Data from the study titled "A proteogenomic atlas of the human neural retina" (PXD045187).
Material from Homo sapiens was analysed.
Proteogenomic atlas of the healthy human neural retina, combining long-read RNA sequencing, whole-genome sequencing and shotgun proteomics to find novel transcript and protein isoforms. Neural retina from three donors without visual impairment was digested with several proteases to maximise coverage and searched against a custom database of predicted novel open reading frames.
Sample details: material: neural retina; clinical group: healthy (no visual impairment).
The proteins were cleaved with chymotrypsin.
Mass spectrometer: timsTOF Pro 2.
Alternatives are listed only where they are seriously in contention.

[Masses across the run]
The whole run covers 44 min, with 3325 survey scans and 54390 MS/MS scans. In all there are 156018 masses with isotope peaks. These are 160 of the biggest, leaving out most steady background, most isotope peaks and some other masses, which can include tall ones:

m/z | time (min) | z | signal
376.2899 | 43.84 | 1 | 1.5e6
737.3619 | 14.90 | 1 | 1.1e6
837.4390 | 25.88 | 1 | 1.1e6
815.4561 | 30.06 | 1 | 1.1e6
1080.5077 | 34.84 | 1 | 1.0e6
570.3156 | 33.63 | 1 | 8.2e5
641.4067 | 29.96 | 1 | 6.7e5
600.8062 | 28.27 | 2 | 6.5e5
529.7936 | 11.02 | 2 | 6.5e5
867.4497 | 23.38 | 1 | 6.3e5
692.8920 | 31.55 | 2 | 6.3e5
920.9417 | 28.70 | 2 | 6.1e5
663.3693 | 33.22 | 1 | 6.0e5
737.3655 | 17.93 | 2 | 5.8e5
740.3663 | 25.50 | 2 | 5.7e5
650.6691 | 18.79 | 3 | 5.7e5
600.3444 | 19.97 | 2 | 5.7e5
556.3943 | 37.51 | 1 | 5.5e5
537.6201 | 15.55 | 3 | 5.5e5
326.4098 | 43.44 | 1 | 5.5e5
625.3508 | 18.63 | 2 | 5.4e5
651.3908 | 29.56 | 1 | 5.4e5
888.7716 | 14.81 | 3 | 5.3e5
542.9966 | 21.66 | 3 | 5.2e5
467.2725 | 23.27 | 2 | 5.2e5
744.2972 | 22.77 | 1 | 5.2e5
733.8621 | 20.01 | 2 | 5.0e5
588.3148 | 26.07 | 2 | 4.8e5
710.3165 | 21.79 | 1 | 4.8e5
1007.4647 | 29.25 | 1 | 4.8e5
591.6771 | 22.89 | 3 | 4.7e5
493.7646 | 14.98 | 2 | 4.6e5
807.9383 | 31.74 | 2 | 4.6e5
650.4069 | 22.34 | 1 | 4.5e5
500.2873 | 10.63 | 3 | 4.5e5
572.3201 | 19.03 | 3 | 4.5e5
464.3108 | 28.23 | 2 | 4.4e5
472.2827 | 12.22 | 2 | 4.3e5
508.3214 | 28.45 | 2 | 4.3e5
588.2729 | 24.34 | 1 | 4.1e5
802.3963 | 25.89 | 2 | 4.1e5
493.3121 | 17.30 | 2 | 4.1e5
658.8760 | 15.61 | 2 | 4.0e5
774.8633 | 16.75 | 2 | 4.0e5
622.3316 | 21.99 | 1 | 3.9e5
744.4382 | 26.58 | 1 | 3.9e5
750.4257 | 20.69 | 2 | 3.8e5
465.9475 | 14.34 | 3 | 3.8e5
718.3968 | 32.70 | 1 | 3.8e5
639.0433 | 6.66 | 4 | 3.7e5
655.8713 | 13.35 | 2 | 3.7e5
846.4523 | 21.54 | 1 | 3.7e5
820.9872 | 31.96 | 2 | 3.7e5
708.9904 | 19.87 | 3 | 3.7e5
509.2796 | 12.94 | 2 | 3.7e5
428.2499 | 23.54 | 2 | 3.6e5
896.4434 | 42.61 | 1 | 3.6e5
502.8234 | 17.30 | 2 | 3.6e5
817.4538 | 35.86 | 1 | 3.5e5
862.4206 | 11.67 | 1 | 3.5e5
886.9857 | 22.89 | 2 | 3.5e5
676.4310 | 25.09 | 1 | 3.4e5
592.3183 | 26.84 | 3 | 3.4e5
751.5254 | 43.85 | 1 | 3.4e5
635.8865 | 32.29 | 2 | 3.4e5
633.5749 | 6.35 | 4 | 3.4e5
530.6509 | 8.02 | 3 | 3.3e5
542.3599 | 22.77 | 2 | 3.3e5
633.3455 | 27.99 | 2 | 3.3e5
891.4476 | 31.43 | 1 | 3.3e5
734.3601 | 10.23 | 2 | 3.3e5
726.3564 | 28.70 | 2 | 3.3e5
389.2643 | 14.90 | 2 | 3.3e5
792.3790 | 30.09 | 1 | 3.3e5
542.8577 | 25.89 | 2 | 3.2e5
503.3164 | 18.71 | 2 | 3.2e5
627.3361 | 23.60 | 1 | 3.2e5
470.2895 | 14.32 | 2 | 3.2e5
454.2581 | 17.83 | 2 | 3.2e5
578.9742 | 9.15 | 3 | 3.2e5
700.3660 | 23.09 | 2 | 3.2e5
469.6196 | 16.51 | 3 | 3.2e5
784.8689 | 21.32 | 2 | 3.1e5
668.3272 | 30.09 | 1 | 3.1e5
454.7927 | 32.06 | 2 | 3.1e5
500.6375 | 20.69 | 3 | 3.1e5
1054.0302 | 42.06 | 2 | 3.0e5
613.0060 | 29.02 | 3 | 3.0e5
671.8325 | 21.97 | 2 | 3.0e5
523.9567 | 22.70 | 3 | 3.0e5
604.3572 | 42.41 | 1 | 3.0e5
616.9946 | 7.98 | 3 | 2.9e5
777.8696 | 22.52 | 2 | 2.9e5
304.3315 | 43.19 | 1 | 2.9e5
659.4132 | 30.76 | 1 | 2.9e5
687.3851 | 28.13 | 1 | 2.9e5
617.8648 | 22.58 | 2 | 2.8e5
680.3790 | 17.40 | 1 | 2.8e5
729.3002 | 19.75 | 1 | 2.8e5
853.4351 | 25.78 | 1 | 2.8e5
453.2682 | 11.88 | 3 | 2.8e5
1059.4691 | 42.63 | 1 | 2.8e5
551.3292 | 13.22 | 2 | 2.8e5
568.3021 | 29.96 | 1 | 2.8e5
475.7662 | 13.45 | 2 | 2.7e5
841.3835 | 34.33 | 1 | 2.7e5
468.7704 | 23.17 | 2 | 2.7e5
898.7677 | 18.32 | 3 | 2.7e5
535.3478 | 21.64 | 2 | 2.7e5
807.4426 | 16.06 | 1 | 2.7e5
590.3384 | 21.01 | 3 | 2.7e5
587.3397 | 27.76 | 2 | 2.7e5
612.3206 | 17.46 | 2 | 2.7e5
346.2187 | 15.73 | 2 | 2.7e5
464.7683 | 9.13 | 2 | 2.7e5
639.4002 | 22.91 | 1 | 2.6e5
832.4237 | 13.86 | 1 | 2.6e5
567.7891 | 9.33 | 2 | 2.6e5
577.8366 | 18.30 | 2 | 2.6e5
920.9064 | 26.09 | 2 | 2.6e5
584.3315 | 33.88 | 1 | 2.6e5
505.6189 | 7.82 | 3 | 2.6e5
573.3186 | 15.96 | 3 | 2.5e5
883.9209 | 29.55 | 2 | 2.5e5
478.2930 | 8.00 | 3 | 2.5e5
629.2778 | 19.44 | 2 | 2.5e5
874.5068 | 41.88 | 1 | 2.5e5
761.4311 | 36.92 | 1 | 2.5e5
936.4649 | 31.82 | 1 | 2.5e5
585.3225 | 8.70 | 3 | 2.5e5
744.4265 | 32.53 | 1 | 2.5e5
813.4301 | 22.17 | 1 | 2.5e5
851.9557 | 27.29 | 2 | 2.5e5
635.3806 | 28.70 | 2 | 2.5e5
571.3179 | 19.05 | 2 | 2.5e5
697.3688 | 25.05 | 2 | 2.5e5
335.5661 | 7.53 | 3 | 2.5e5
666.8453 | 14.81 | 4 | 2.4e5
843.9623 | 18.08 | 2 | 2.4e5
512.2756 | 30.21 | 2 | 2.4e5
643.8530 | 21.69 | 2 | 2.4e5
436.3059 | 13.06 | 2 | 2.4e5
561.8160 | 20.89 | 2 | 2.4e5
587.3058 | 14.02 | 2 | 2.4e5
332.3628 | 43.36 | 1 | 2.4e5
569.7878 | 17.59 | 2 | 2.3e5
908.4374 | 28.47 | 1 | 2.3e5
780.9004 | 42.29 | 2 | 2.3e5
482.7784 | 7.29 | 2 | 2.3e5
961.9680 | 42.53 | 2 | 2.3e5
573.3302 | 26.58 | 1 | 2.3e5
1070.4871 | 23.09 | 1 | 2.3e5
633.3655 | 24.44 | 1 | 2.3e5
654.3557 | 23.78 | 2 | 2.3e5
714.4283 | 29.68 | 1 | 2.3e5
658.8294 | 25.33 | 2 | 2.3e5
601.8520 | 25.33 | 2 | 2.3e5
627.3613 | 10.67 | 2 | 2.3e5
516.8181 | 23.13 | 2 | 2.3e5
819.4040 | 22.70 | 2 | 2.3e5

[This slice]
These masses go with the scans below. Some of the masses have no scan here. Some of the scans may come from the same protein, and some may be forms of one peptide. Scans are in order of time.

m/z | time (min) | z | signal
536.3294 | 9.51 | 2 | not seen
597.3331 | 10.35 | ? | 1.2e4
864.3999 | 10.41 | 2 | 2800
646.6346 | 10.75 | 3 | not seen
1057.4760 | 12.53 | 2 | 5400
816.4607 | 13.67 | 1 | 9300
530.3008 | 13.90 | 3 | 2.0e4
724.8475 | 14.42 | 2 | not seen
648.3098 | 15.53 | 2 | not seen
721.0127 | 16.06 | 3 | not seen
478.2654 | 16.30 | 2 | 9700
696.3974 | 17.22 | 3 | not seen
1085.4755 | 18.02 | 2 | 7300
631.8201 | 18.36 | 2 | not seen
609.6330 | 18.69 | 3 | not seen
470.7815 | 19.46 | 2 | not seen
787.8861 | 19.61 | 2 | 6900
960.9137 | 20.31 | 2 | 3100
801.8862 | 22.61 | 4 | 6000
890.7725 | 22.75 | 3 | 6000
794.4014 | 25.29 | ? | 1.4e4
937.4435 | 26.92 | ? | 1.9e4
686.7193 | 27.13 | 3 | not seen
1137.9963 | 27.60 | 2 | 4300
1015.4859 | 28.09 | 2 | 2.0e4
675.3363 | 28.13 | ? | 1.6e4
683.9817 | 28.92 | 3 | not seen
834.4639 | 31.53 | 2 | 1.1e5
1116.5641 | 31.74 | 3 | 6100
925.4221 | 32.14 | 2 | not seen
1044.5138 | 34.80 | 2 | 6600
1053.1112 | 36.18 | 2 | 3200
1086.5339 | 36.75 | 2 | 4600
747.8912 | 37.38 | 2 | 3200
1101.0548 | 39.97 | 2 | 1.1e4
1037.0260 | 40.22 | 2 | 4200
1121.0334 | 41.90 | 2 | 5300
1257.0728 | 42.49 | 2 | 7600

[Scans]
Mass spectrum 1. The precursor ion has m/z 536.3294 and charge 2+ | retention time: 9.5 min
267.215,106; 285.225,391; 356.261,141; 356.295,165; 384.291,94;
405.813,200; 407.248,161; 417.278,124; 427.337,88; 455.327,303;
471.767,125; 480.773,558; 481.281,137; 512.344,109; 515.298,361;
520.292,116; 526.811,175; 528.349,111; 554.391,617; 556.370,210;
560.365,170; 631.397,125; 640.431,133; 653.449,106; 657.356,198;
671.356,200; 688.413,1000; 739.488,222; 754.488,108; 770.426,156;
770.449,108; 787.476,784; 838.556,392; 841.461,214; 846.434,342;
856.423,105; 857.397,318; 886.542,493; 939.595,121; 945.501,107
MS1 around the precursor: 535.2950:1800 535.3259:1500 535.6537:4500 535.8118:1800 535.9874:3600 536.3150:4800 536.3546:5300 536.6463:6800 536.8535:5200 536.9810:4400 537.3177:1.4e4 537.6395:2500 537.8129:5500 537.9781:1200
Peaks accounted for:
512.34  b6
560.37  y5
631.40  y6
640.43  b7
671.36  y7-NH3
688.41  y7
739.49  b8
770.45  y8-NH3
787.48  y8
838.56  b9
886.54  y9
939.60  b10
Candidate peptides:
1) GKVVGAKVVTN: confident, 99%
From: Scaffold attachment factor B1 (SAFB, Q15424) (or a close relative)

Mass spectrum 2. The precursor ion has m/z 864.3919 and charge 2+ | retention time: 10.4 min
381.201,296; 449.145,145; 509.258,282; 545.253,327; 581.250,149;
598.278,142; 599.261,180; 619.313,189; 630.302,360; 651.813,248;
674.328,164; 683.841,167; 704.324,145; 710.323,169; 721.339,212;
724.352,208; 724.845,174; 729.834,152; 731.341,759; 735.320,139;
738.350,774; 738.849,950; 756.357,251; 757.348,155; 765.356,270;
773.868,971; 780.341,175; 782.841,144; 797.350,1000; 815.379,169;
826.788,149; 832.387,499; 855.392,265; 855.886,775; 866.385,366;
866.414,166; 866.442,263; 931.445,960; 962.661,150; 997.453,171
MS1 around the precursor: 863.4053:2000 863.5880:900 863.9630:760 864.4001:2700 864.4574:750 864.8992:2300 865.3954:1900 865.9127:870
Peaks accounted for:
630.30  b6
674.33  b13++
710.32  y6
729.83  b14-NH3++
731.34  b7
738.35  b14++
738.85  b14++ iso1
765.36  b15-NH3++
773.87  b15++
780.34  y7-NH3
797.35  y7
815.38  b8-NH3
832.39  b8
855.39  parent-H2O++
855.89  parent-NH3++
931.45  b9
997.45  y9
Candidate peptides:
1) SGDNKQTTVSNSQQAY: confident, 99%
From: 14-3-3 protein beta/alpha (YWHAB, P31946)

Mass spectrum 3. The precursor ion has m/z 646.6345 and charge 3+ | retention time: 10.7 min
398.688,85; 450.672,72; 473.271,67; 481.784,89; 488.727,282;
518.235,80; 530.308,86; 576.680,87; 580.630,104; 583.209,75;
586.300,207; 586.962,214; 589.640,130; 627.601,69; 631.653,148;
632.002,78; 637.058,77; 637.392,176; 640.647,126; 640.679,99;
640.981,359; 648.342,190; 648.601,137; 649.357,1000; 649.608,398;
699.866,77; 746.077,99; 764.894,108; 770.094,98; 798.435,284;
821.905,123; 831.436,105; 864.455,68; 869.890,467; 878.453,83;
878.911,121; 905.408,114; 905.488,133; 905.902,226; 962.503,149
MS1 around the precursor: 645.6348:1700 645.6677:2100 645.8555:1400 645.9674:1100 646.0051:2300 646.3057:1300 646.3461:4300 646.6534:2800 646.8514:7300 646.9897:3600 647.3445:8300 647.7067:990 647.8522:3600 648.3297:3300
Peaks accounted for:
637.39  b6
640.65  parent-H2O+++
640.98  parent-NH3+++
764.89  b17++
821.91  b19++
831.44  b9-NH3
869.89  y19++
878.91  b20++
905.41  y20++
905.49  b10
905.90  y20++ iso1
962.50  b11
Candidate peptides:
1) KAPKPDGPGGGPGGSHMGGNY: probable, 90%
From: RNA-binding protein FUS (FUS, P35637)

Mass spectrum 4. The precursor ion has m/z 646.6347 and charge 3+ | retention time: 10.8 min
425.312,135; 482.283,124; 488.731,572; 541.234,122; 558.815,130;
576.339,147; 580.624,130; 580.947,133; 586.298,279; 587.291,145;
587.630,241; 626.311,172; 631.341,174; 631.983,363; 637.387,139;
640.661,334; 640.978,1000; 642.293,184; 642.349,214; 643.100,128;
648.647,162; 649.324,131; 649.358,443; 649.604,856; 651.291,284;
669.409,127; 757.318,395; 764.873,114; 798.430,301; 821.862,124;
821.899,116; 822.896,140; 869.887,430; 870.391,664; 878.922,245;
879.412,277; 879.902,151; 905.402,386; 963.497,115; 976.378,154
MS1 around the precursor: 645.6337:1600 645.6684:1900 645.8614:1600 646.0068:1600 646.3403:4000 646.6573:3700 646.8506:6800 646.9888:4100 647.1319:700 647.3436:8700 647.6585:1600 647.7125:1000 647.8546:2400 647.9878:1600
The same precursor as scan 3 and at about the same time. Recurring here: scan 3's b6, b19++, b20++, y19++ and y20++.
Peaks accounted for:
541.23  y5
558.82  b13++
587.29  b14++
637.39  b6
640.66  parent-H2O+++
640.98  parent-NH3+++
642.29  y15-H2O++
651.29  y15++
757.32  y17++
764.87  b17++
821.90  b19++
869.89  y19++
870.39  b20-NH3++
878.92  b20++
879.41  b20++ iso1
879.90  b20++ iso2
905.40  y20++
976.38  y10
Candidate peptides:
1) KAPKPDGPGGGPGGSHMGGNY: confident, 99%
From: RNA-binding protein FUS (FUS, P35637)

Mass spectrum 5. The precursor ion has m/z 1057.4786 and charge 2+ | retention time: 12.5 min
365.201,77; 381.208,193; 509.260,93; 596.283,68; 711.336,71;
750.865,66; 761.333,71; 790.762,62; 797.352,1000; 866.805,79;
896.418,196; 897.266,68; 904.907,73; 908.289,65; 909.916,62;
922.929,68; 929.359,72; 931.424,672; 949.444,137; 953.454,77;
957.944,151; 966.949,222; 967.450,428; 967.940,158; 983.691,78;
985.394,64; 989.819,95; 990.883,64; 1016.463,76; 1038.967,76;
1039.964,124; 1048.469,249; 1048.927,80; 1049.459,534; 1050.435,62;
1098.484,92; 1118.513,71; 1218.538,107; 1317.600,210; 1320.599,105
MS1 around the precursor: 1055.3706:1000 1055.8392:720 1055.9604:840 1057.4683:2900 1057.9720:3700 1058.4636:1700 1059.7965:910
Relative to scan 2, this peptide measures about 386.17 Da heavier. Recurring here: scan 2's y7. Shifted by that mass, divided by the ion's charge: scan 2's b6 to 1016.46 (b10 here), b8 to 1218.54 (b12 here), b9 to 1317.60 (b13 here), b14++ to 931.42 (b18++ here), b15++ to 966.95 (b19++ here).
Peaks accounted for:
596.28  y5
750.87  b15-H2O++
797.35  y7
896.42  y8
922.93  b18-NH3++
931.42  b18++
949.44  y18++
957.94  b19-H2O++
966.95  b19++
967.45  b19++ iso1
967.94  b19++ iso2
1016.46  b10
1048.47  parent-H2O++
1098.48  y10
1218.54  b12
1317.60  b13
Candidate peptides:
1) SEVASGDNKQTTVSNSQQAY: probable, 90%
From: 14-3-3 protein beta/alpha (YWHAB, P31946)

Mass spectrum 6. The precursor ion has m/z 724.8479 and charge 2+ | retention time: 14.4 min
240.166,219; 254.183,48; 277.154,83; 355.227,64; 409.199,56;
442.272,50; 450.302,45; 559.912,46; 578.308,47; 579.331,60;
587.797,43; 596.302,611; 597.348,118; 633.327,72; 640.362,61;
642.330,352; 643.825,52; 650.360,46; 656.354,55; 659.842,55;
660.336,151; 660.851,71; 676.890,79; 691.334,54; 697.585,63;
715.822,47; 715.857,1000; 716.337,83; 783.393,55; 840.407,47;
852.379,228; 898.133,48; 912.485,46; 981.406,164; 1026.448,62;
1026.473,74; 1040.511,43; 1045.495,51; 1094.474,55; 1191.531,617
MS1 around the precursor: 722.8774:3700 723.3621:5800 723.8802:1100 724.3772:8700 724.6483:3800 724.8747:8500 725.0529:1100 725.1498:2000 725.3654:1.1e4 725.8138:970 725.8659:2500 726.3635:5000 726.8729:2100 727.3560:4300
Peaks accounted for:
579.33  b5-H2O
596.30  y11++
597.35  b5
633.33  b12-H2O++
642.33  b12++
660.34  y12++
715.86  parent-H2O++
716.34  parent-NH3++
852.38  y8
981.41  y9
1040.51  b9
1094.47  y10
1191.53  y11
Candidate peptides:
1) EKPLEEKGEGGEF: confident, 99%
From: SERPINE1 mRNA-binding protein 1 (SERBP1, Q8NC51)

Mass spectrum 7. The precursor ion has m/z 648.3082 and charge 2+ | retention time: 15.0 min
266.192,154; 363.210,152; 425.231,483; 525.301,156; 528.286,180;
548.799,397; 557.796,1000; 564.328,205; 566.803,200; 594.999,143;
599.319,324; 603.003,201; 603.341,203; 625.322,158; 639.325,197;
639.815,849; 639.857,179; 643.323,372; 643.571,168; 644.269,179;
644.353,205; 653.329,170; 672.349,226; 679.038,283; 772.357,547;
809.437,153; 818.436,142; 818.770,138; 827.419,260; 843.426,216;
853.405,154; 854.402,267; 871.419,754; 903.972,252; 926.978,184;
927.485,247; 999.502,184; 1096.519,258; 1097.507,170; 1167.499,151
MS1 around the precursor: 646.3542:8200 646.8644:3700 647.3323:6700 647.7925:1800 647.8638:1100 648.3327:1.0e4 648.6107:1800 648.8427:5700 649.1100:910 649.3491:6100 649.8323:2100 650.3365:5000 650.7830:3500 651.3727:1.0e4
Peaks accounted for:
528.29  b5
557.80  b10++
625.32  b6-H2O
639.33  parent-H2O++
639.82  parent-NH3++
643.32  b6
653.33  y5
772.36  b7
843.43  a8
853.41  b8-H2O
854.40  b8-NH3
871.42  b8
999.50  b9
1096.52  b10-H2O
1097.51  b10-NH3
1167.50  y10
Candidate peptides:
1) KNGDLDEVKDY: confident, 99%
From: Myotrophin (MTPN, P58546)

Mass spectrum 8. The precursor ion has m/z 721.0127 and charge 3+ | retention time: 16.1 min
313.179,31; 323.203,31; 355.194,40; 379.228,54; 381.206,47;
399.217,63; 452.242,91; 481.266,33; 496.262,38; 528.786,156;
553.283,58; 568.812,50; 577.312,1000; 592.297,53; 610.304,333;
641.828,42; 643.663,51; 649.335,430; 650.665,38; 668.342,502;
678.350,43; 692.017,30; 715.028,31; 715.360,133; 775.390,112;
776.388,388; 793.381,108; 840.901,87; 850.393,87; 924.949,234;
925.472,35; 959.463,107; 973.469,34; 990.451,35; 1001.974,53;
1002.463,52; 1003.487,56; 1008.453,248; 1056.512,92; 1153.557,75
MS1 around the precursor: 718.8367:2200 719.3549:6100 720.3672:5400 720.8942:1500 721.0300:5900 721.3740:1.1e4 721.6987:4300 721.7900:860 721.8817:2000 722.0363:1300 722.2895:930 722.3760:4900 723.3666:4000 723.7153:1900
Peaks accounted for:
528.79  y10++
577.31  y11++
610.30  b7
641.83  y12++
678.35  y6
715.03  parent-H2O+++
715.36  parent-NH3+++
775.39  y7
776.39  y15++
840.90  y16++
924.95  y18++
959.46  y9
973.47  y19++
990.45  b11-H2O
1001.97  y20++
1002.46  y20++ iso1
1003.49  b21++
1008.45  b11
1056.51  y10
1153.56  y11
Candidate peptides:
1) SAGPPAEPATEPPPSPGHSLQH: confident, 99%
From: Aryl-hydrocarbon-interacting protein-like 1 (AIPL1, Q9NZN9)

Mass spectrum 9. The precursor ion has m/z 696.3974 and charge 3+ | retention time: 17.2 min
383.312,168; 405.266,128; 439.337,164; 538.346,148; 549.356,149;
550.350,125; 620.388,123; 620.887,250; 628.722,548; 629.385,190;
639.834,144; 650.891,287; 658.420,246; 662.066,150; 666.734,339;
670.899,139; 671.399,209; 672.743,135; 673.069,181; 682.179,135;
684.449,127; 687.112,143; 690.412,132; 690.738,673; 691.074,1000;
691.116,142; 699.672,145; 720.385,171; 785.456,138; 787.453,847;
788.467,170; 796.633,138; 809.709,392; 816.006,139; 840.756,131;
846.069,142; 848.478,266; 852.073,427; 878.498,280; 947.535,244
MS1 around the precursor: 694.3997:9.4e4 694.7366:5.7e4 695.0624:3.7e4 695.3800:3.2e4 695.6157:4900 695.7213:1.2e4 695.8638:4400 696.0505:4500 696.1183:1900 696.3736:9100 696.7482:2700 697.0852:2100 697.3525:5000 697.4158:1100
Peaks accounted for:
538.35  y9++
620.39  b10++
650.89  y11++
658.42  b5
684.45  b11++
690.41  parent-H2O+++
690.74  parent-NH3+++
691.07  parent-NH3+++ iso1
720.39  y6
787.45  b6
788.47  b6 iso1
848.48  y7
878.50  b14++
947.54  y8
Candidate peptides:
1) RLIQFEPQKVKEKMKNA: probable, 90%
From: Recoverin (RCVRN, P35243)

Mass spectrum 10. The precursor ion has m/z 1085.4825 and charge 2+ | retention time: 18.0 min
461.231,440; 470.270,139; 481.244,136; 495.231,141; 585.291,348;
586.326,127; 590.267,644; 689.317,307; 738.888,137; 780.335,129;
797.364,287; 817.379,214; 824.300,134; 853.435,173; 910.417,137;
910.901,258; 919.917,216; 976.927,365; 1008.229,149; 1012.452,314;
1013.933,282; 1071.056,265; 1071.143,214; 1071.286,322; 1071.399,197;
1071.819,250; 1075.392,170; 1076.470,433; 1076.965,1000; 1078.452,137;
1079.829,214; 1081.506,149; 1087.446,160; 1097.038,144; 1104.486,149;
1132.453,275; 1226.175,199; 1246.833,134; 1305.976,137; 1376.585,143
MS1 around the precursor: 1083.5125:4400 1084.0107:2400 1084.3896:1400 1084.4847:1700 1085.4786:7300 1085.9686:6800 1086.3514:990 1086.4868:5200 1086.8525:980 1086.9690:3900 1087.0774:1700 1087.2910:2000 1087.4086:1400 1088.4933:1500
Peaks accounted for:
470.27  b4
585.29  b5
590.27  y5
689.32  y6
780.34  b7-NH3
797.36  b7
817.38  y7
910.42  b17-H2O++
910.90  b17-NH3++
919.92  y17-H2O++
976.93  b18++
1012.45  b19++
1076.47  parent-H2O++
1076.97  parent-NH3++
1132.45  y10
Candidate peptides:
1) QANRDPDAGIDEAQVEQDAQ: likely, 80%
From: Annexin A5 (ANXA5, P08758), if the peptide is right

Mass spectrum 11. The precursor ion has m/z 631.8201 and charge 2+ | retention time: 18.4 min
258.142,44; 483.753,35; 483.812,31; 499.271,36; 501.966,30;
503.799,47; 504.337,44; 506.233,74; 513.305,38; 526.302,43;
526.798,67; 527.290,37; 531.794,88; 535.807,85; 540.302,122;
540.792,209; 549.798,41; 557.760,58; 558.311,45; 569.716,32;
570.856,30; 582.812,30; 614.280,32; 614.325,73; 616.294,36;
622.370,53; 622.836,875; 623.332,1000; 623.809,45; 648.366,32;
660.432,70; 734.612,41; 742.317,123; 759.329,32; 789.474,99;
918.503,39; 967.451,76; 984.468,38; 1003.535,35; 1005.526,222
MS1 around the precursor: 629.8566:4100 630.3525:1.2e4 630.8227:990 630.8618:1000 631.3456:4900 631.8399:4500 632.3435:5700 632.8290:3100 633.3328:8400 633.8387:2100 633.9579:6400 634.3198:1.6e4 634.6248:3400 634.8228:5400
Peaks accounted for:
483.75  b8-H2O++
504.34  y4
622.84  parent-H2O++
623.33  parent-NH3++
660.43  y5
742.32  b6-NH3
759.33  b6
789.47  y6
918.50  y7
967.45  b8-NH3
984.47  b8
1005.53  y8
Candidate peptides:
1) QESEERPKLF: confident, 99%
From: Heat shock 70 kDa protein 4 (HSPA4, P34932)

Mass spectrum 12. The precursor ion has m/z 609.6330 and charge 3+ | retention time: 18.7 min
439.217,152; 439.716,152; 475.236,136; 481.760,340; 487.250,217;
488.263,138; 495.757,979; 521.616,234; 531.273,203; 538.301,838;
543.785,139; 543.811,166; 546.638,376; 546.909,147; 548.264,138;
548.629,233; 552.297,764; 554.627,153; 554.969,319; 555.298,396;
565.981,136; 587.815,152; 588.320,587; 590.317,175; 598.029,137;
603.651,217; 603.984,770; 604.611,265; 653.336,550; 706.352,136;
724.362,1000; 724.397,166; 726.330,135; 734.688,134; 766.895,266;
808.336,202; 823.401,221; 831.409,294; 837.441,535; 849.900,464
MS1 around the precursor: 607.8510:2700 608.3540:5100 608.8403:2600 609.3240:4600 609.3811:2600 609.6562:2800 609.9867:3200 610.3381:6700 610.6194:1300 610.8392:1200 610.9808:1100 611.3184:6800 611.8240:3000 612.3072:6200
Peaks accounted for:
495.76  b9++
543.79  b10-NH3++
552.30  b10++
587.82  b11++
590.32  b5
603.65  parent-H2O+++
603.98  parent-NH3+++
653.34  y5
706.35  y6-H2O
724.36  y6
766.90  b14++
831.41  b15++
837.44  y7
849.90  y15++
Candidate peptides:
1) KM[Oxidation]ADKDGDLIATKEEF: probable, 90%
From: Calumenin (CALU, O43852)

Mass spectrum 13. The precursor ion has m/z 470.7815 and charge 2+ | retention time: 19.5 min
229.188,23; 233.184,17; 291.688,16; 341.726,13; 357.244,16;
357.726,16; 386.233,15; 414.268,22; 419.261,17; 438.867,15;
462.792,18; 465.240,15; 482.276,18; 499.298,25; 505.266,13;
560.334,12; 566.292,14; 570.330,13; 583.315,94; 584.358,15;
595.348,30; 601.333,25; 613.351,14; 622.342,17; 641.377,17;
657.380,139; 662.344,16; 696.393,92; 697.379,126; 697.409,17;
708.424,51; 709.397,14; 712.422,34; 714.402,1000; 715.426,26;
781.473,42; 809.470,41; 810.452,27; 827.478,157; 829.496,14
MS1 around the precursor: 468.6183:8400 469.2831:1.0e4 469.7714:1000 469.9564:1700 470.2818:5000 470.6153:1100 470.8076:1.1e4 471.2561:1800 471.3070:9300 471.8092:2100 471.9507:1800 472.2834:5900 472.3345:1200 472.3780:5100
Peaks accounted for:
560.33  y5
657.38  y6
696.39  y7-H2O
697.38  y7-NH3
697.41  y7-H2O iso1
708.42  b7
714.40  y7
781.47  a8
809.47  b8
810.45  y8-NH3
827.48  y8
Candidate peptides:
1) LIGPRGNTL: confident, 99%
From: Splicing factor 1 (SF1, Q15637)

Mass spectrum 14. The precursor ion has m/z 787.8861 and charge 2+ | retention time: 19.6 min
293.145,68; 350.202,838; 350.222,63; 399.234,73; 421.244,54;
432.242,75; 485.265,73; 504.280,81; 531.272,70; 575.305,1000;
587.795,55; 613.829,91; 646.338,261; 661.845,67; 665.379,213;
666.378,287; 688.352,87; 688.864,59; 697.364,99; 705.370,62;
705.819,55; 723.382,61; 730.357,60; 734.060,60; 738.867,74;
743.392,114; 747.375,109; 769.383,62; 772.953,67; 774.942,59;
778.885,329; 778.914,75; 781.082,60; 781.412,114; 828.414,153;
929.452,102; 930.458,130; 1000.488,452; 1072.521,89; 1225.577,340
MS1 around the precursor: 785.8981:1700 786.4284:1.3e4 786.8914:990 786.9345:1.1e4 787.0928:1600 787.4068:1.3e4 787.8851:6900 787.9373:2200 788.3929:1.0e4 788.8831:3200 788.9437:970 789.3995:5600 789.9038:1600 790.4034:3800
Peaks accounted for:
575.31  y6
646.34  y7
661.85  b14++
688.35  b15-H2O++
688.86  b15-NH3++
697.36  b15++
747.38  y8
778.89  parent-H2O++
828.41  b8
929.45  b9
1000.49  b10
1072.52  y11
1225.58  b13
Candidate peptides:
1) SEKSAPEVTAPGAPAY: probable, 90%
From: Unconventional myosin-Va (MYO5A, Q9Y4I1)

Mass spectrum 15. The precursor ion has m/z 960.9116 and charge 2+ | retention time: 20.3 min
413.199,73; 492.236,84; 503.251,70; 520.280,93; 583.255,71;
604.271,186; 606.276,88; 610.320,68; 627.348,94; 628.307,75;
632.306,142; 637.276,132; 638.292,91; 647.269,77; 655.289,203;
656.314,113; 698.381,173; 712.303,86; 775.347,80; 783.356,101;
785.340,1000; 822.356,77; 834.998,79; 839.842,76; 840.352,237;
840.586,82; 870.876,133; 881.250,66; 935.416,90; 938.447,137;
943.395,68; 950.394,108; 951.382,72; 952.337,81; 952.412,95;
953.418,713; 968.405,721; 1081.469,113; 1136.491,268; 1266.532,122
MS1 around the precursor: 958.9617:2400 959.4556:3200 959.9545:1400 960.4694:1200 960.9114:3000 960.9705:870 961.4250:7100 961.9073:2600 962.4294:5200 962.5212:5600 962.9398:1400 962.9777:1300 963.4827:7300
Peaks accounted for:
583.26  y6-H2O
637.28  b6-H2O
655.29  b6
712.30  b7
785.34  y8
822.36  b8-H2O
840.35  b8
935.42  y10-H2O
950.39  b9-H2O
951.38  b9-NH3
952.41  parent-NH3++
953.42  y10
968.41  b9
1081.47  y11
1136.49  b11
1266.53  y13
Candidate peptides:
1) SSYPGYGQQPAPSSTSGSY: probable, 90%
From: RNA-binding protein FUS (FUS, P35637)

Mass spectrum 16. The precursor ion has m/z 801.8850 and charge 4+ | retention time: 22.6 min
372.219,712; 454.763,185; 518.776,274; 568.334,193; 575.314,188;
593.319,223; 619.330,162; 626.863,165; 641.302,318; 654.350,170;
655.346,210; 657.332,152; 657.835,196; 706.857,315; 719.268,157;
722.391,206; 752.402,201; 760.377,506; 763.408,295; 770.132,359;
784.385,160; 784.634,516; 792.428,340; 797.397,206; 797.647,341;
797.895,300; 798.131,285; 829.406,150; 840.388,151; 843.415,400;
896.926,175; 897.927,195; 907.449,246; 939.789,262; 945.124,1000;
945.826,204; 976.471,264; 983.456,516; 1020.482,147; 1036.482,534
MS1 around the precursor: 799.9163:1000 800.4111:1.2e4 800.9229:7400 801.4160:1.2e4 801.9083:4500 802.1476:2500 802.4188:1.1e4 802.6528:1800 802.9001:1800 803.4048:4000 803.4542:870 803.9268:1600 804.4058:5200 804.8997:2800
Peaks accounted for:
568.33  b6
575.31  y10++
593.32  y5
654.35  y12++
657.33  b12++
657.84  b12++ iso1
706.86  b13++
760.38  y14++
763.41  b14++
792.43  y7
797.40  parent-H2O++++
797.65  parent-NH3++++
797.90  parent-NH3++++ iso1
840.39  y15++
843.42  b15++
896.93  y16++
907.45  y8
945.12  y25+++
976.47  b18-NH3++
983.46  y26+++
1036.48  y9
Candidate peptides:
1) AGKDPVQC[Carbamidomethyl]SRDVVIC[Carbamidomethyl]PDASLEDAKKEGPY: probable, 90%
From: Parkinson disease protein 7 (PARK7, Q99497)

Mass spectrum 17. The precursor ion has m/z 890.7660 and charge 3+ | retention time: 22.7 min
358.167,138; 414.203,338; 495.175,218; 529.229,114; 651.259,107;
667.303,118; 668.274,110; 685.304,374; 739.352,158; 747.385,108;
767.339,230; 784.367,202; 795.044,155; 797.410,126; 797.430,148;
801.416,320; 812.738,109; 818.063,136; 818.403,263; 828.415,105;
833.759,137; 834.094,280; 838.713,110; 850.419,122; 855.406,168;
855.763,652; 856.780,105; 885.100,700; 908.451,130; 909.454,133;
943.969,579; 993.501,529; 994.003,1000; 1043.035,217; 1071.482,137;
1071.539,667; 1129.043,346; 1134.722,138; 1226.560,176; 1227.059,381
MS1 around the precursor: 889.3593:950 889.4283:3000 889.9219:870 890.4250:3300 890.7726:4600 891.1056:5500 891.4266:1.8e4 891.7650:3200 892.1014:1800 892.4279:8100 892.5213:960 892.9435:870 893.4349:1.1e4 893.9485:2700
Peaks accounted for:
414.20  internal REQ
667.30  b7-H2O
668.27  b7-NH3
685.30  b7
747.39  b15++
767.34  b8-NH3
784.37  b8
855.41  b9
885.10  parent-NH3+++
908.45  y16++
943.97  y17++
993.50  y18++
994.00  y18++ iso1
1043.04  y19++
1071.54  y20++
1129.04  y21++
1226.56  b23++
1227.06  b23++ iso1
Candidate peptides:
1) GNNQDGVVASQPARVVDEREQMAIS: probable, 90%
From: Synaptosomal-associated protein 25 (SNAP25, P60880)

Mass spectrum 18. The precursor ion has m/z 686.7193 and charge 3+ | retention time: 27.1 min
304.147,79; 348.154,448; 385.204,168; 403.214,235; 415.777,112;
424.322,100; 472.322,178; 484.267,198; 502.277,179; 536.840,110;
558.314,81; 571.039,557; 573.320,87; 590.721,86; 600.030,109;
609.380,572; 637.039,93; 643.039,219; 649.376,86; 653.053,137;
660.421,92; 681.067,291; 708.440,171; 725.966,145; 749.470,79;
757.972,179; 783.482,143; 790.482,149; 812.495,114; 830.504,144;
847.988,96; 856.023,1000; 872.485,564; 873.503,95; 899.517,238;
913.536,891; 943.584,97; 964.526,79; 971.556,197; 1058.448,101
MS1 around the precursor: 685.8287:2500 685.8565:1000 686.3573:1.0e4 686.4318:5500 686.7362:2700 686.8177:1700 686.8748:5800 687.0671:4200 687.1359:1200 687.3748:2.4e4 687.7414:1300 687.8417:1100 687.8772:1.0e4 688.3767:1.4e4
Peaks accounted for:
536.84  y9++
558.31  b10++
653.05  y17+++
681.07  parent-NH3+++
708.44  y12++
749.47  y13-NH3++
757.97  y13++
812.50  y7-H2O
830.50  y7
856.02  y15++
899.52  b16++
913.54  y16++
943.58  y8
Candidate peptides:
1) TMDPVVKSKEIEAKIKEL: probable, 90%
From: Heat shock 70 kDa protein 4 (HSPA4, P34932)

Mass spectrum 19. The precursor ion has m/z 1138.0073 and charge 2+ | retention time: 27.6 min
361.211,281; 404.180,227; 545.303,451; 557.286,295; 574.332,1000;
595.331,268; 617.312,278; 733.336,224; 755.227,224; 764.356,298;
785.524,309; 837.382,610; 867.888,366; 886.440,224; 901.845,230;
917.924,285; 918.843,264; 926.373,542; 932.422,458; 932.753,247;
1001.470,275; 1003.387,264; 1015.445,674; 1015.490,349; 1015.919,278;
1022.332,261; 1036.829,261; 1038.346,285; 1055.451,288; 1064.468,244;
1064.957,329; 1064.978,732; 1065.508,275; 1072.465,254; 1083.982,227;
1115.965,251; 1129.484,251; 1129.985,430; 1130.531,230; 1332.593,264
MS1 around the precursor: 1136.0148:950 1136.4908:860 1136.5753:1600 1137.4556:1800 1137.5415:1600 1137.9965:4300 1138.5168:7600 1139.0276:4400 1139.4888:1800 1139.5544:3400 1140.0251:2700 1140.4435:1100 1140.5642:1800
Peaks accounted for:
837.38  b7
867.89  b16-NH3++
926.37  y8
1055.45  b19-H2O++
1064.47  b19++
1064.96  b19++ iso1
1129.48  parent-NH3++
1129.99  parent-NH3++ iso1
1332.59  b12-NH3
Candidate peptides:
1) GMDKIYEGQVEVTGDEYNVE: possible, 60%
From: Large ribosomal subunit protein uL18 (RPL5, P46777), if the peptide is right

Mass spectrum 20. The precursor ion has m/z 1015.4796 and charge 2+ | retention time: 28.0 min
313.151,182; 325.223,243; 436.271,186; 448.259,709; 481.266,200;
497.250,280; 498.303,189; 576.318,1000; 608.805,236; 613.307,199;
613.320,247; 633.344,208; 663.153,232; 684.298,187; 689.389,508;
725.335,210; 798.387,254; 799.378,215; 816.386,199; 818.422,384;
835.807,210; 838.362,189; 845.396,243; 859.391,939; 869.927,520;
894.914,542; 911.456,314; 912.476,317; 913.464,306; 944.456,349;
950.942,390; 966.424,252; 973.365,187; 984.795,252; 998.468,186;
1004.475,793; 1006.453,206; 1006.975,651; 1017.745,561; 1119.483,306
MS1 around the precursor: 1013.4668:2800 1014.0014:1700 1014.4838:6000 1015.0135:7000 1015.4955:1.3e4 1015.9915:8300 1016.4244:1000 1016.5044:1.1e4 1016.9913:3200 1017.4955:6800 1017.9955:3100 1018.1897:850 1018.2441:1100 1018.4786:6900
Peaks accounted for:
613.31  b7
689.39  y5
798.39  b9
799.38  b9 iso1
818.42  y6
859.39  y15++
869.93  b17++
894.91  y16++
911.46  b10
944.46  y17++
1004.48  y8
1006.45  parent-H2O++
1006.98  parent-NH3++
1119.48  y9
Candidate peptides:
1) AAVAGQDGQIDADELQRC[Carbamidomethyl]L: confident, 99%
From: Sorcin (SRI, P30626)

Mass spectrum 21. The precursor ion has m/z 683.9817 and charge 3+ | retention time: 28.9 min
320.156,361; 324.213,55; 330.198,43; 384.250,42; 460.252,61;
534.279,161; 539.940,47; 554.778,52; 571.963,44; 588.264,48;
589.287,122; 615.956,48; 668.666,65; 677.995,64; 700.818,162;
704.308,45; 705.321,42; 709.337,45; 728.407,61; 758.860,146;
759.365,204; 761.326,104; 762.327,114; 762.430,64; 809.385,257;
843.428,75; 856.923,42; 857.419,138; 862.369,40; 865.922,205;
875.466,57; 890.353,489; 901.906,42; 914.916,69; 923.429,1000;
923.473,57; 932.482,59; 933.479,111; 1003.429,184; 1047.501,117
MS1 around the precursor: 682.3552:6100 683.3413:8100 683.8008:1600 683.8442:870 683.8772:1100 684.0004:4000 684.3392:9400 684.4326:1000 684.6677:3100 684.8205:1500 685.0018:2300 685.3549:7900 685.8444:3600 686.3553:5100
Peaks accounted for:
534.28  y4
588.26  b11++
589.29  b5
678.00  parent-H2O+++
700.82  b13-NH3++
704.31  b6
709.34  b13++
758.86  b14++
759.37  b14++ iso1
761.33  b7
809.39  b15++
856.92  b16-H2O++
857.42  y7-H2O
862.37  a8
865.92  b16++
875.47  y7
890.35  b8
914.92  b17-NH3++
923.43  b17++
932.48  y8
1003.43  b9
1047.50  y9
Candidate peptides:
1) KEAMEDGEIDGNKVTLDW: confident, 99%
From: Nucleolin (NCL, P19338)

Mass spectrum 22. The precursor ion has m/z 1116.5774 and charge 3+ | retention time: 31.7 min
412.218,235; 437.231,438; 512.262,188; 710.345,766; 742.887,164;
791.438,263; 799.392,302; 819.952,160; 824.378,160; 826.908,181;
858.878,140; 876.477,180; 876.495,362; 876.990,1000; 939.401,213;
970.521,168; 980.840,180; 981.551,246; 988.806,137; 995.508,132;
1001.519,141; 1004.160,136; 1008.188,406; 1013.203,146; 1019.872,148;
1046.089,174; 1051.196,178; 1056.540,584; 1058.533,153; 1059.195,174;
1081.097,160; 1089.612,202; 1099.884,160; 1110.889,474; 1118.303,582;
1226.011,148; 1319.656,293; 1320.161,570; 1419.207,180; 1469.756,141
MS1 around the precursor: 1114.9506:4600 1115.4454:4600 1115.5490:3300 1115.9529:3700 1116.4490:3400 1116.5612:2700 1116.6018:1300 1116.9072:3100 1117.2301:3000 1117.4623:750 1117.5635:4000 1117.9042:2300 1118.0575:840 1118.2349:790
Peaks accounted for:
512.26  b5-NH3
710.35  y6
791.44  b15++
819.95  b16++
824.38  y7
876.50  b17++
939.40  y8
981.55  b19++
1110.89  parent-NH3+++
1319.66  b25++
1320.16  b25++ iso1
Candidate peptides:
1) QSQKGVQGIIVVNTEGIPIKSTMDNPTTTQY: possible, 60%
From: Dynein light chain roadblock-type 1 (DYNLRB1, Q9NP97), if the peptide is right

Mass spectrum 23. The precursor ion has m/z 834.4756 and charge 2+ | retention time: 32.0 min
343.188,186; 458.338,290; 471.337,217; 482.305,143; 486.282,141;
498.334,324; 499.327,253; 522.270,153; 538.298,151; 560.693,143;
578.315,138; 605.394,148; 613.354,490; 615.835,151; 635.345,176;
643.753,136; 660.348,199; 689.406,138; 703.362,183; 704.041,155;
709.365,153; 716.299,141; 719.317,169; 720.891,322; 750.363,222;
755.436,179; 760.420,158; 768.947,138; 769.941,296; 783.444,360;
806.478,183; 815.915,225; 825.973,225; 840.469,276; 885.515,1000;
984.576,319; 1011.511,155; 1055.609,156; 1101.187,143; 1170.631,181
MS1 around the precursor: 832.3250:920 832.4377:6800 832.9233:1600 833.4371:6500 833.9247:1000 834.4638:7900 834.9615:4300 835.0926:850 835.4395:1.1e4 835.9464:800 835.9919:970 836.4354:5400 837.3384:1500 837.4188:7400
Peaks accounted for:
613.35  b6
635.35  y13++
703.36  b15-H2O++
755.44  a8
760.42  b16-NH3++
768.95  b16++
783.44  b8
825.97  parent-NH3++
840.47  b9
885.52  y9
984.58  y10
1055.61  y11
1170.63  y12
Candidate peptides:
1) GKVNVDAVGGEALGRLL: probable, 90%
From: Hemoglobin subunit delta (HBD, P02042) (or a close relative)

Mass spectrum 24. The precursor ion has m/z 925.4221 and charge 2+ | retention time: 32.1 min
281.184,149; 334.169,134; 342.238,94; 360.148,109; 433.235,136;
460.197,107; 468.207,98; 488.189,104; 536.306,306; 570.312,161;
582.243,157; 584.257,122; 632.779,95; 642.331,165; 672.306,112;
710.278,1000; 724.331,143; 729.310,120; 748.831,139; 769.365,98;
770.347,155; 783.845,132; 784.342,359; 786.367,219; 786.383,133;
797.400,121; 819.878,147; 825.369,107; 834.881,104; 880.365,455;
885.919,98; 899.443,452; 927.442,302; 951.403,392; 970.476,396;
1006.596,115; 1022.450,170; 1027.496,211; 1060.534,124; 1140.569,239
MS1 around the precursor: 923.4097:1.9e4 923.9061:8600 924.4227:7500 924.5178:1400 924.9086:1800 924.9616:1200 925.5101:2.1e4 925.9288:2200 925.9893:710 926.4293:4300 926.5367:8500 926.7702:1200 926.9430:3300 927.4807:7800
Peaks accounted for:
710.28  y6
786.37  b7
880.37  y8
899.44  b8
951.40  y9
970.48  b9
1027.50  b10
1140.57  b11
Candidate peptides:
1) LAQQESEIAGIENDEGF: probable, 90%
From: Clathrin light chain B (CLTB, P09497)

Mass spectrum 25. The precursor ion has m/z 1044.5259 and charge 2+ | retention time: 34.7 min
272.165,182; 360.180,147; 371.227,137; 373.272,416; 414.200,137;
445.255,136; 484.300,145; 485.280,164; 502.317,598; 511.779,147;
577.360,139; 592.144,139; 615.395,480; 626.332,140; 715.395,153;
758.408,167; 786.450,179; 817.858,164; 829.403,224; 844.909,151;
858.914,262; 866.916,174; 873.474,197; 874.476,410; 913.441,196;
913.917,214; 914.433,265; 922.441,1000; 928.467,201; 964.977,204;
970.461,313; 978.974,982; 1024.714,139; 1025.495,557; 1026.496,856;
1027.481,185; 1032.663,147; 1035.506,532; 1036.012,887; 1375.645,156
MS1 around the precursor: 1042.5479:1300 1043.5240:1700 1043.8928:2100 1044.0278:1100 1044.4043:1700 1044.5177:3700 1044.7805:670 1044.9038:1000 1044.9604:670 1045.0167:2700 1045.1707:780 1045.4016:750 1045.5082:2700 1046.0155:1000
Peaks accounted for:
414.20  internal GNLE
484.30  y4-H2O
485.28  y4-NH3
615.40  y5
786.45  y7
829.40  b7
873.47  y8
913.44  b16-H2O++
913.92  b16-NH3++
914.43  b16-NH3++ iso1
922.44  b16++
970.46  b17-NH3++
978.97  b17++
1035.51  parent-H2O++
1036.01  parent-NH3++
Candidate peptides:
1) QIEETIDRETSGNLEQLL: likely, 80%
From: Annexin A5 (ANXA5, P08758), if the peptide is right

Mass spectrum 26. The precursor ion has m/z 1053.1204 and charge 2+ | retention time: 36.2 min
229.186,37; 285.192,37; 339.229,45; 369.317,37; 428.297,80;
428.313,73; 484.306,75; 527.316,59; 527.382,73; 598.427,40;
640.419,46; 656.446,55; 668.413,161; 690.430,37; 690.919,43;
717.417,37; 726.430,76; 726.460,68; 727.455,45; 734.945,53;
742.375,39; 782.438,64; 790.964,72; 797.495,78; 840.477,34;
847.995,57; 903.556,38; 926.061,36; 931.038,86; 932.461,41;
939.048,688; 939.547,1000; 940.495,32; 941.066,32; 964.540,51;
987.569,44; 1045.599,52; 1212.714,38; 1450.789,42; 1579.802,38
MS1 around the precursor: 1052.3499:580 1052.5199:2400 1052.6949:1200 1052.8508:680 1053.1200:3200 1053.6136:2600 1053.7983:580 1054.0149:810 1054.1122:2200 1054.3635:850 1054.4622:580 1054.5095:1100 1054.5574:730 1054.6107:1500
Peaks accounted for:
428.30  y4
640.42  a7
668.41  b7
690.43  b14++
717.42  b15-NH3++
726.46  y7
727.46  y7 iso1
797.50  y8
903.56  b18++
939.05  b19++
939.55  b19++ iso1
987.57  b20++
1450.79  b15
Candidate peptides:
1) ALAIVEALNGKEVAAQVKAPL: probable, 90%
From: Parkinson disease protein 7 (PARK7, Q99497)

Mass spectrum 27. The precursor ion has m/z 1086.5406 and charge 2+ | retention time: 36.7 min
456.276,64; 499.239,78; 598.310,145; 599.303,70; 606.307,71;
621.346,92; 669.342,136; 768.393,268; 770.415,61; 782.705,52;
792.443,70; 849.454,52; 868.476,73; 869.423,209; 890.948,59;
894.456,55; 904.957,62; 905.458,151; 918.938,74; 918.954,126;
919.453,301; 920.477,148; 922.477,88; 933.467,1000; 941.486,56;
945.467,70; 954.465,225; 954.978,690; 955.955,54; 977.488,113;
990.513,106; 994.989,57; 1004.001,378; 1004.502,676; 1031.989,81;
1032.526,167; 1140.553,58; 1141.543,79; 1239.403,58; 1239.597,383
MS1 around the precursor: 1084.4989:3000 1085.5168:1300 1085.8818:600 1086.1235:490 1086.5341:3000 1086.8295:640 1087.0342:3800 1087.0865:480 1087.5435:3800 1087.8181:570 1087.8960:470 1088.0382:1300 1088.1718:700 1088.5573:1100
Peaks accounted for:
869.42  b16++
918.95  b17++
920.48  b8
933.47  y9
945.47  b18-H2O++
954.47  b18++
977.49  b9
994.99  b19-H2O++
1004.00  b19++
1004.50  b19++ iso1
1032.53  y10
1140.55  b10
1141.54  b10 iso1
1239.60  b11
Candidate peptides:
1) LADKSYIEGYVPSQADVAVF: probable, 90%
From: Elongation factor 1-beta (EEF1B2, P24534)

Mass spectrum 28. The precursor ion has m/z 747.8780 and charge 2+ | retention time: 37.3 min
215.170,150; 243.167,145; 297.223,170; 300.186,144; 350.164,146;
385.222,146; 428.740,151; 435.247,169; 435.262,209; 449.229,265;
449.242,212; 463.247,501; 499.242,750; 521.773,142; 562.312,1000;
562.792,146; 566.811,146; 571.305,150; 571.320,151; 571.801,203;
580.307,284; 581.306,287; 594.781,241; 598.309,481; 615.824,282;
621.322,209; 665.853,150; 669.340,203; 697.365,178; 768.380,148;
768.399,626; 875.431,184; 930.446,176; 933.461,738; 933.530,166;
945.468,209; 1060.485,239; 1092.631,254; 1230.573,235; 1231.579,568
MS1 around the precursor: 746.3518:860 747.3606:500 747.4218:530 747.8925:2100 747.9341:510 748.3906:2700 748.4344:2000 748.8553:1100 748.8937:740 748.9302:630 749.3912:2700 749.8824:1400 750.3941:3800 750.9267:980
Peaks accounted for:
435.26  y4
621.32  y6
933.46  y9
945.47  b9
1060.49  b10
1230.57  b12
Candidate peptides:
1) IEGYVPSQADVAVF: probable, 90%
From: Elongation factor 1-beta (EEF1B2, P24534)

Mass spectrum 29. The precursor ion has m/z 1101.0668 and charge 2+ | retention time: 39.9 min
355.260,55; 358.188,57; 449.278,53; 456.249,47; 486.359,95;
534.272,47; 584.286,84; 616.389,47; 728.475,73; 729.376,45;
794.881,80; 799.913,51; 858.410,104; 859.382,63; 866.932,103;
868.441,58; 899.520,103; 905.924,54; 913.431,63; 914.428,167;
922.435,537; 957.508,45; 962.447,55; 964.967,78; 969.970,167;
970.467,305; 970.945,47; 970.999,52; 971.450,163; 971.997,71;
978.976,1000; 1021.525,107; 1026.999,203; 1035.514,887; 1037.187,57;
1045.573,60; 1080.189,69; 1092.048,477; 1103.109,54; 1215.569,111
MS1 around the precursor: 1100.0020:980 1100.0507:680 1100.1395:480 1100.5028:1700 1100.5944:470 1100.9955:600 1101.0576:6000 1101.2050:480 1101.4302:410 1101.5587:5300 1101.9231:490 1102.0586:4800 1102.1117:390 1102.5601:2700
Peaks accounted for:
858.41  b15++
899.52  y8
913.43  b16-H2O++
922.44  b16++
969.97  b17-H2O++
970.47  b17-NH3++
972.00  y17-NH3++
978.98  b17++
1027.00  b18-NH3++
1035.51  b18++
1092.05  parent-H2O++
1215.57  b10
Candidate peptides:
1) QIEETIDRETSGNLEQLLL: probable, 90%
From: Annexin A5 (ANXA5, P08758)

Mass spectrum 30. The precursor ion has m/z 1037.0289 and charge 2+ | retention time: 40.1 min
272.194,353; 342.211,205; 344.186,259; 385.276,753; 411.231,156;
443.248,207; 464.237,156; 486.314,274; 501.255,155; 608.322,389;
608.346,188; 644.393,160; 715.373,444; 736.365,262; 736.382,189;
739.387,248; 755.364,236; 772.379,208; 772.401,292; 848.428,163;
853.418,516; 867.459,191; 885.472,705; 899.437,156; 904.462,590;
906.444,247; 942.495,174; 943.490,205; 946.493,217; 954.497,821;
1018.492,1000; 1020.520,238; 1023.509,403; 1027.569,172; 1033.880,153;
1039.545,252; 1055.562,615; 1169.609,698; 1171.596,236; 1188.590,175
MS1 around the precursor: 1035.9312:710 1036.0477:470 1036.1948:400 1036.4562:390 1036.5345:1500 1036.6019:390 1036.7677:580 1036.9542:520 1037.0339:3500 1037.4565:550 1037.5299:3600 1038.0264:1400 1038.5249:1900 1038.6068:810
Peaks accounted for:
608.32  y6
715.37  b7
736.37  y7
755.36  b8-NH3
772.38  b8
867.46  b9-H2O
885.47  b9
904.46  y9
942.50  b10
943.49  b10 iso1
1018.49  y10
1027.57  a11
1055.56  b11
1169.61  b12
1171.60  y12-NH3
1188.59  y12
Candidate peptides:
1) SAIITNDGIGINPAQTAGNVF: probable, 90%
From: Ubiquitin-fold modifier 1 (UFM1, P61960)

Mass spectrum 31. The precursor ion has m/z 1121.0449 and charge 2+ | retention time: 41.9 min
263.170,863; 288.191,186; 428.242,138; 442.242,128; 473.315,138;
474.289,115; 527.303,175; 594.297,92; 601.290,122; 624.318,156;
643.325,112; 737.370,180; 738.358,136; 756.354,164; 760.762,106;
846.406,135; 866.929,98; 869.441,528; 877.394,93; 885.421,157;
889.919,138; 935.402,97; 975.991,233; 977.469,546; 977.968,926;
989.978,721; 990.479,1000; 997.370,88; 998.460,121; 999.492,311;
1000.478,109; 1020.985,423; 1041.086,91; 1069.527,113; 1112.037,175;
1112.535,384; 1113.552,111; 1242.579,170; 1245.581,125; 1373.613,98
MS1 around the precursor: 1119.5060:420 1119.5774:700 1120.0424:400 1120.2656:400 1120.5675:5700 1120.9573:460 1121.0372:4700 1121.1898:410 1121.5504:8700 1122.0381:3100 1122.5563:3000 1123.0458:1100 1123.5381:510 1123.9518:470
Peaks accounted for:
527.30  b6
624.32  b7-H2O
738.36  b8-H2O
756.35  b8
869.44  b9
977.47  y17++
977.97  y17++ iso1
989.98  b18++
990.48  b18++ iso1
998.46  b10
999.49  y8
1020.99  y18++
1112.04  parent-H2O++
1112.54  y9
1113.55  y9 iso1
1242.58  b12
Candidate peptides:
1) VTSPAADNIEMLPHYEPIPF: probable, 90%
From: OCIA domain-containing protein 1 (OCIAD1, Q9NX40)

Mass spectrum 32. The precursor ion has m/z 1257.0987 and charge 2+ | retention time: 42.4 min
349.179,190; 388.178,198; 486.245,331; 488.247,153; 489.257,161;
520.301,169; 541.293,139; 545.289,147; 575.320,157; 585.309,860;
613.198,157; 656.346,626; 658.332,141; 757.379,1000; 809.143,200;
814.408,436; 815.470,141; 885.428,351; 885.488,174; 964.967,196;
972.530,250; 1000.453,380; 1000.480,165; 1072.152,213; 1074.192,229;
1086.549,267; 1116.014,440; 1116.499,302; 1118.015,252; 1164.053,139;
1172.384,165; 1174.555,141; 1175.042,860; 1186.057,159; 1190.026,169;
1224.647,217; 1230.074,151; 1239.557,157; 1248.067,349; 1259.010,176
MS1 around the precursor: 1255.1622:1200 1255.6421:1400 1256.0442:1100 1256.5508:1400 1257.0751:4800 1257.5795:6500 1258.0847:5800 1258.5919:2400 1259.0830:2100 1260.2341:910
Peaks accounted for:
545.29  y4
585.31  b6
656.35  b7
658.33  y5
757.38  b8
814.41  b9
885.43  b10
885.49  y8
964.97  y19++
972.53  y9
1000.45  b11
1118.02  b23++
1174.56  b24++
1186.06  y23++
1248.07  parent-H2O++
Candidate peptides:
1) AAEDVVATGADPSDLESGGLLHEIF: confident, 99%
From: Membrane-associated progesterone receptor component 1 (PGRMC1, O00264)

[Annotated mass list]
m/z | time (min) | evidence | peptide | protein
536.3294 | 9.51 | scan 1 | GKVVGAKVVTN | SAFB (or a close relative)
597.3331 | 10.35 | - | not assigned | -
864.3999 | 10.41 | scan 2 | SGDNKQTTVSNSQQAY | YWHAB
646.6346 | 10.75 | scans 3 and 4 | KAPKPDGPGGGPGGSHMGGNY | FUS
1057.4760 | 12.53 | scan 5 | SEVASGDNKQTTVSNSQQAY | YWHAB
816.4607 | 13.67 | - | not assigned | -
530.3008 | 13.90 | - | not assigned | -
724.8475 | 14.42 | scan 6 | EKPLEEKGEGGEF | SERBP1
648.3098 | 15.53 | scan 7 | KNGDLDEVKDY | MTPN
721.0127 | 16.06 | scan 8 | SAGPPAEPATEPPPSPGHSLQH | AIPL1
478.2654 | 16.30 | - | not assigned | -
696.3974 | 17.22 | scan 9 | RLIQFEPQKVKEKMKNA | RCVRN
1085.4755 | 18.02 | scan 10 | QANRDPDAGIDEAQVEQDAQ (uncertain) | ANXA5, if the peptide is right
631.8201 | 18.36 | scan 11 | QESEERPKLF | HSPA4
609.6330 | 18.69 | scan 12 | KM[Oxidation]ADKDGDLIATKEEF | CALU
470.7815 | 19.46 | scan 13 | LIGPRGNTL | SF1
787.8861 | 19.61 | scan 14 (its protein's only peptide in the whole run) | SEKSAPEVTAPGAPAY | MYO5A (rests on one peptide)
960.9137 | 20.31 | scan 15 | SSYPGYGQQPAPSSTSGSY | FUS
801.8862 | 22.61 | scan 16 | AGKDPVQC[Carbamidomethyl]SRDVVIC[Carbamidomethyl]PDASLEDAKKEGPY | PARK7
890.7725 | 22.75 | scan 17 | GNNQDGVVASQPARVVDEREQMAIS | SNAP25
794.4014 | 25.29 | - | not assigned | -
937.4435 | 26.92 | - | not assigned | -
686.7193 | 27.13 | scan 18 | TMDPVVKSKEIEAKIKEL | HSPA4
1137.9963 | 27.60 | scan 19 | GMDKIYEGQVEVTGDEYNVE (uncertain) | RPL5, if the peptide is right
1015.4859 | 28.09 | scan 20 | AAVAGQDGQIDADELQRC[Carbamidomethyl]L | SRI
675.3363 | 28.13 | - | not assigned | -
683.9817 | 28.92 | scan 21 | KEAMEDGEIDGNKVTLDW | NCL
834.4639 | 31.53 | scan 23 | GKVNVDAVGGEALGRLL | HBD (or a close relative)
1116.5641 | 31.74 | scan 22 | QSQKGVQGIIVVNTEGIPIKSTMDNPTTTQY (uncertain) | DYNLRB1, if the peptide is right
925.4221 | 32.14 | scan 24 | LAQQESEIAGIENDEGF | CLTB
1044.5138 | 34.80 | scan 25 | QIEETIDRETSGNLEQLL (uncertain) | ANXA5, if the peptide is right
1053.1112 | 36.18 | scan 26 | ALAIVEALNGKEVAAQVKAPL | PARK7
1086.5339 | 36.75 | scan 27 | LADKSYIEGYVPSQADVAVF | EEF1B2
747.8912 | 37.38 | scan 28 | IEGYVPSQADVAVF | EEF1B2
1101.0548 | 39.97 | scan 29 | QIEETIDRETSGNLEQLLL | ANXA5
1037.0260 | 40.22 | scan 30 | SAIITNDGIGINPAQTAGNVF | UFM1
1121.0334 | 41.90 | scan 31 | VTSPAADNIEMLPHYEPIPF | OCIAD1
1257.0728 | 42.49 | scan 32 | AAEDVVATGADPSDLESGGLLHEIF | PGRMC1

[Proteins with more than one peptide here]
- Scans 2 and 5: 2 peptides of 14-3-3 protein beta/alpha (YWHAB, P31946). These scans cover residues 132-151 of its 246 residues.
- Scans 3, 4 and 15: 2 peptides of RNA-binding protein FUS (FUS, P35637). These scans cover residues 95-113 and 448-468 of its 526 residues.
- Scans 11 and 18: 2 peptides of Heat shock 70 kDa protein 4 (HSPA4, P34932). These scans cover residues 690-699 and 758-775 of its 840 residues.
- Scans 16 and 26: 2 peptides of Parkinson disease protein 7 (PARK7, Q99497). These scans cover residues 39-67 and 165-185 of its 189 residues.
- Scans 27 and 28: 2 peptides of Elongation factor 1-beta (EEF1B2, P24534). These scans cover residues 19-38 of its 225 residues.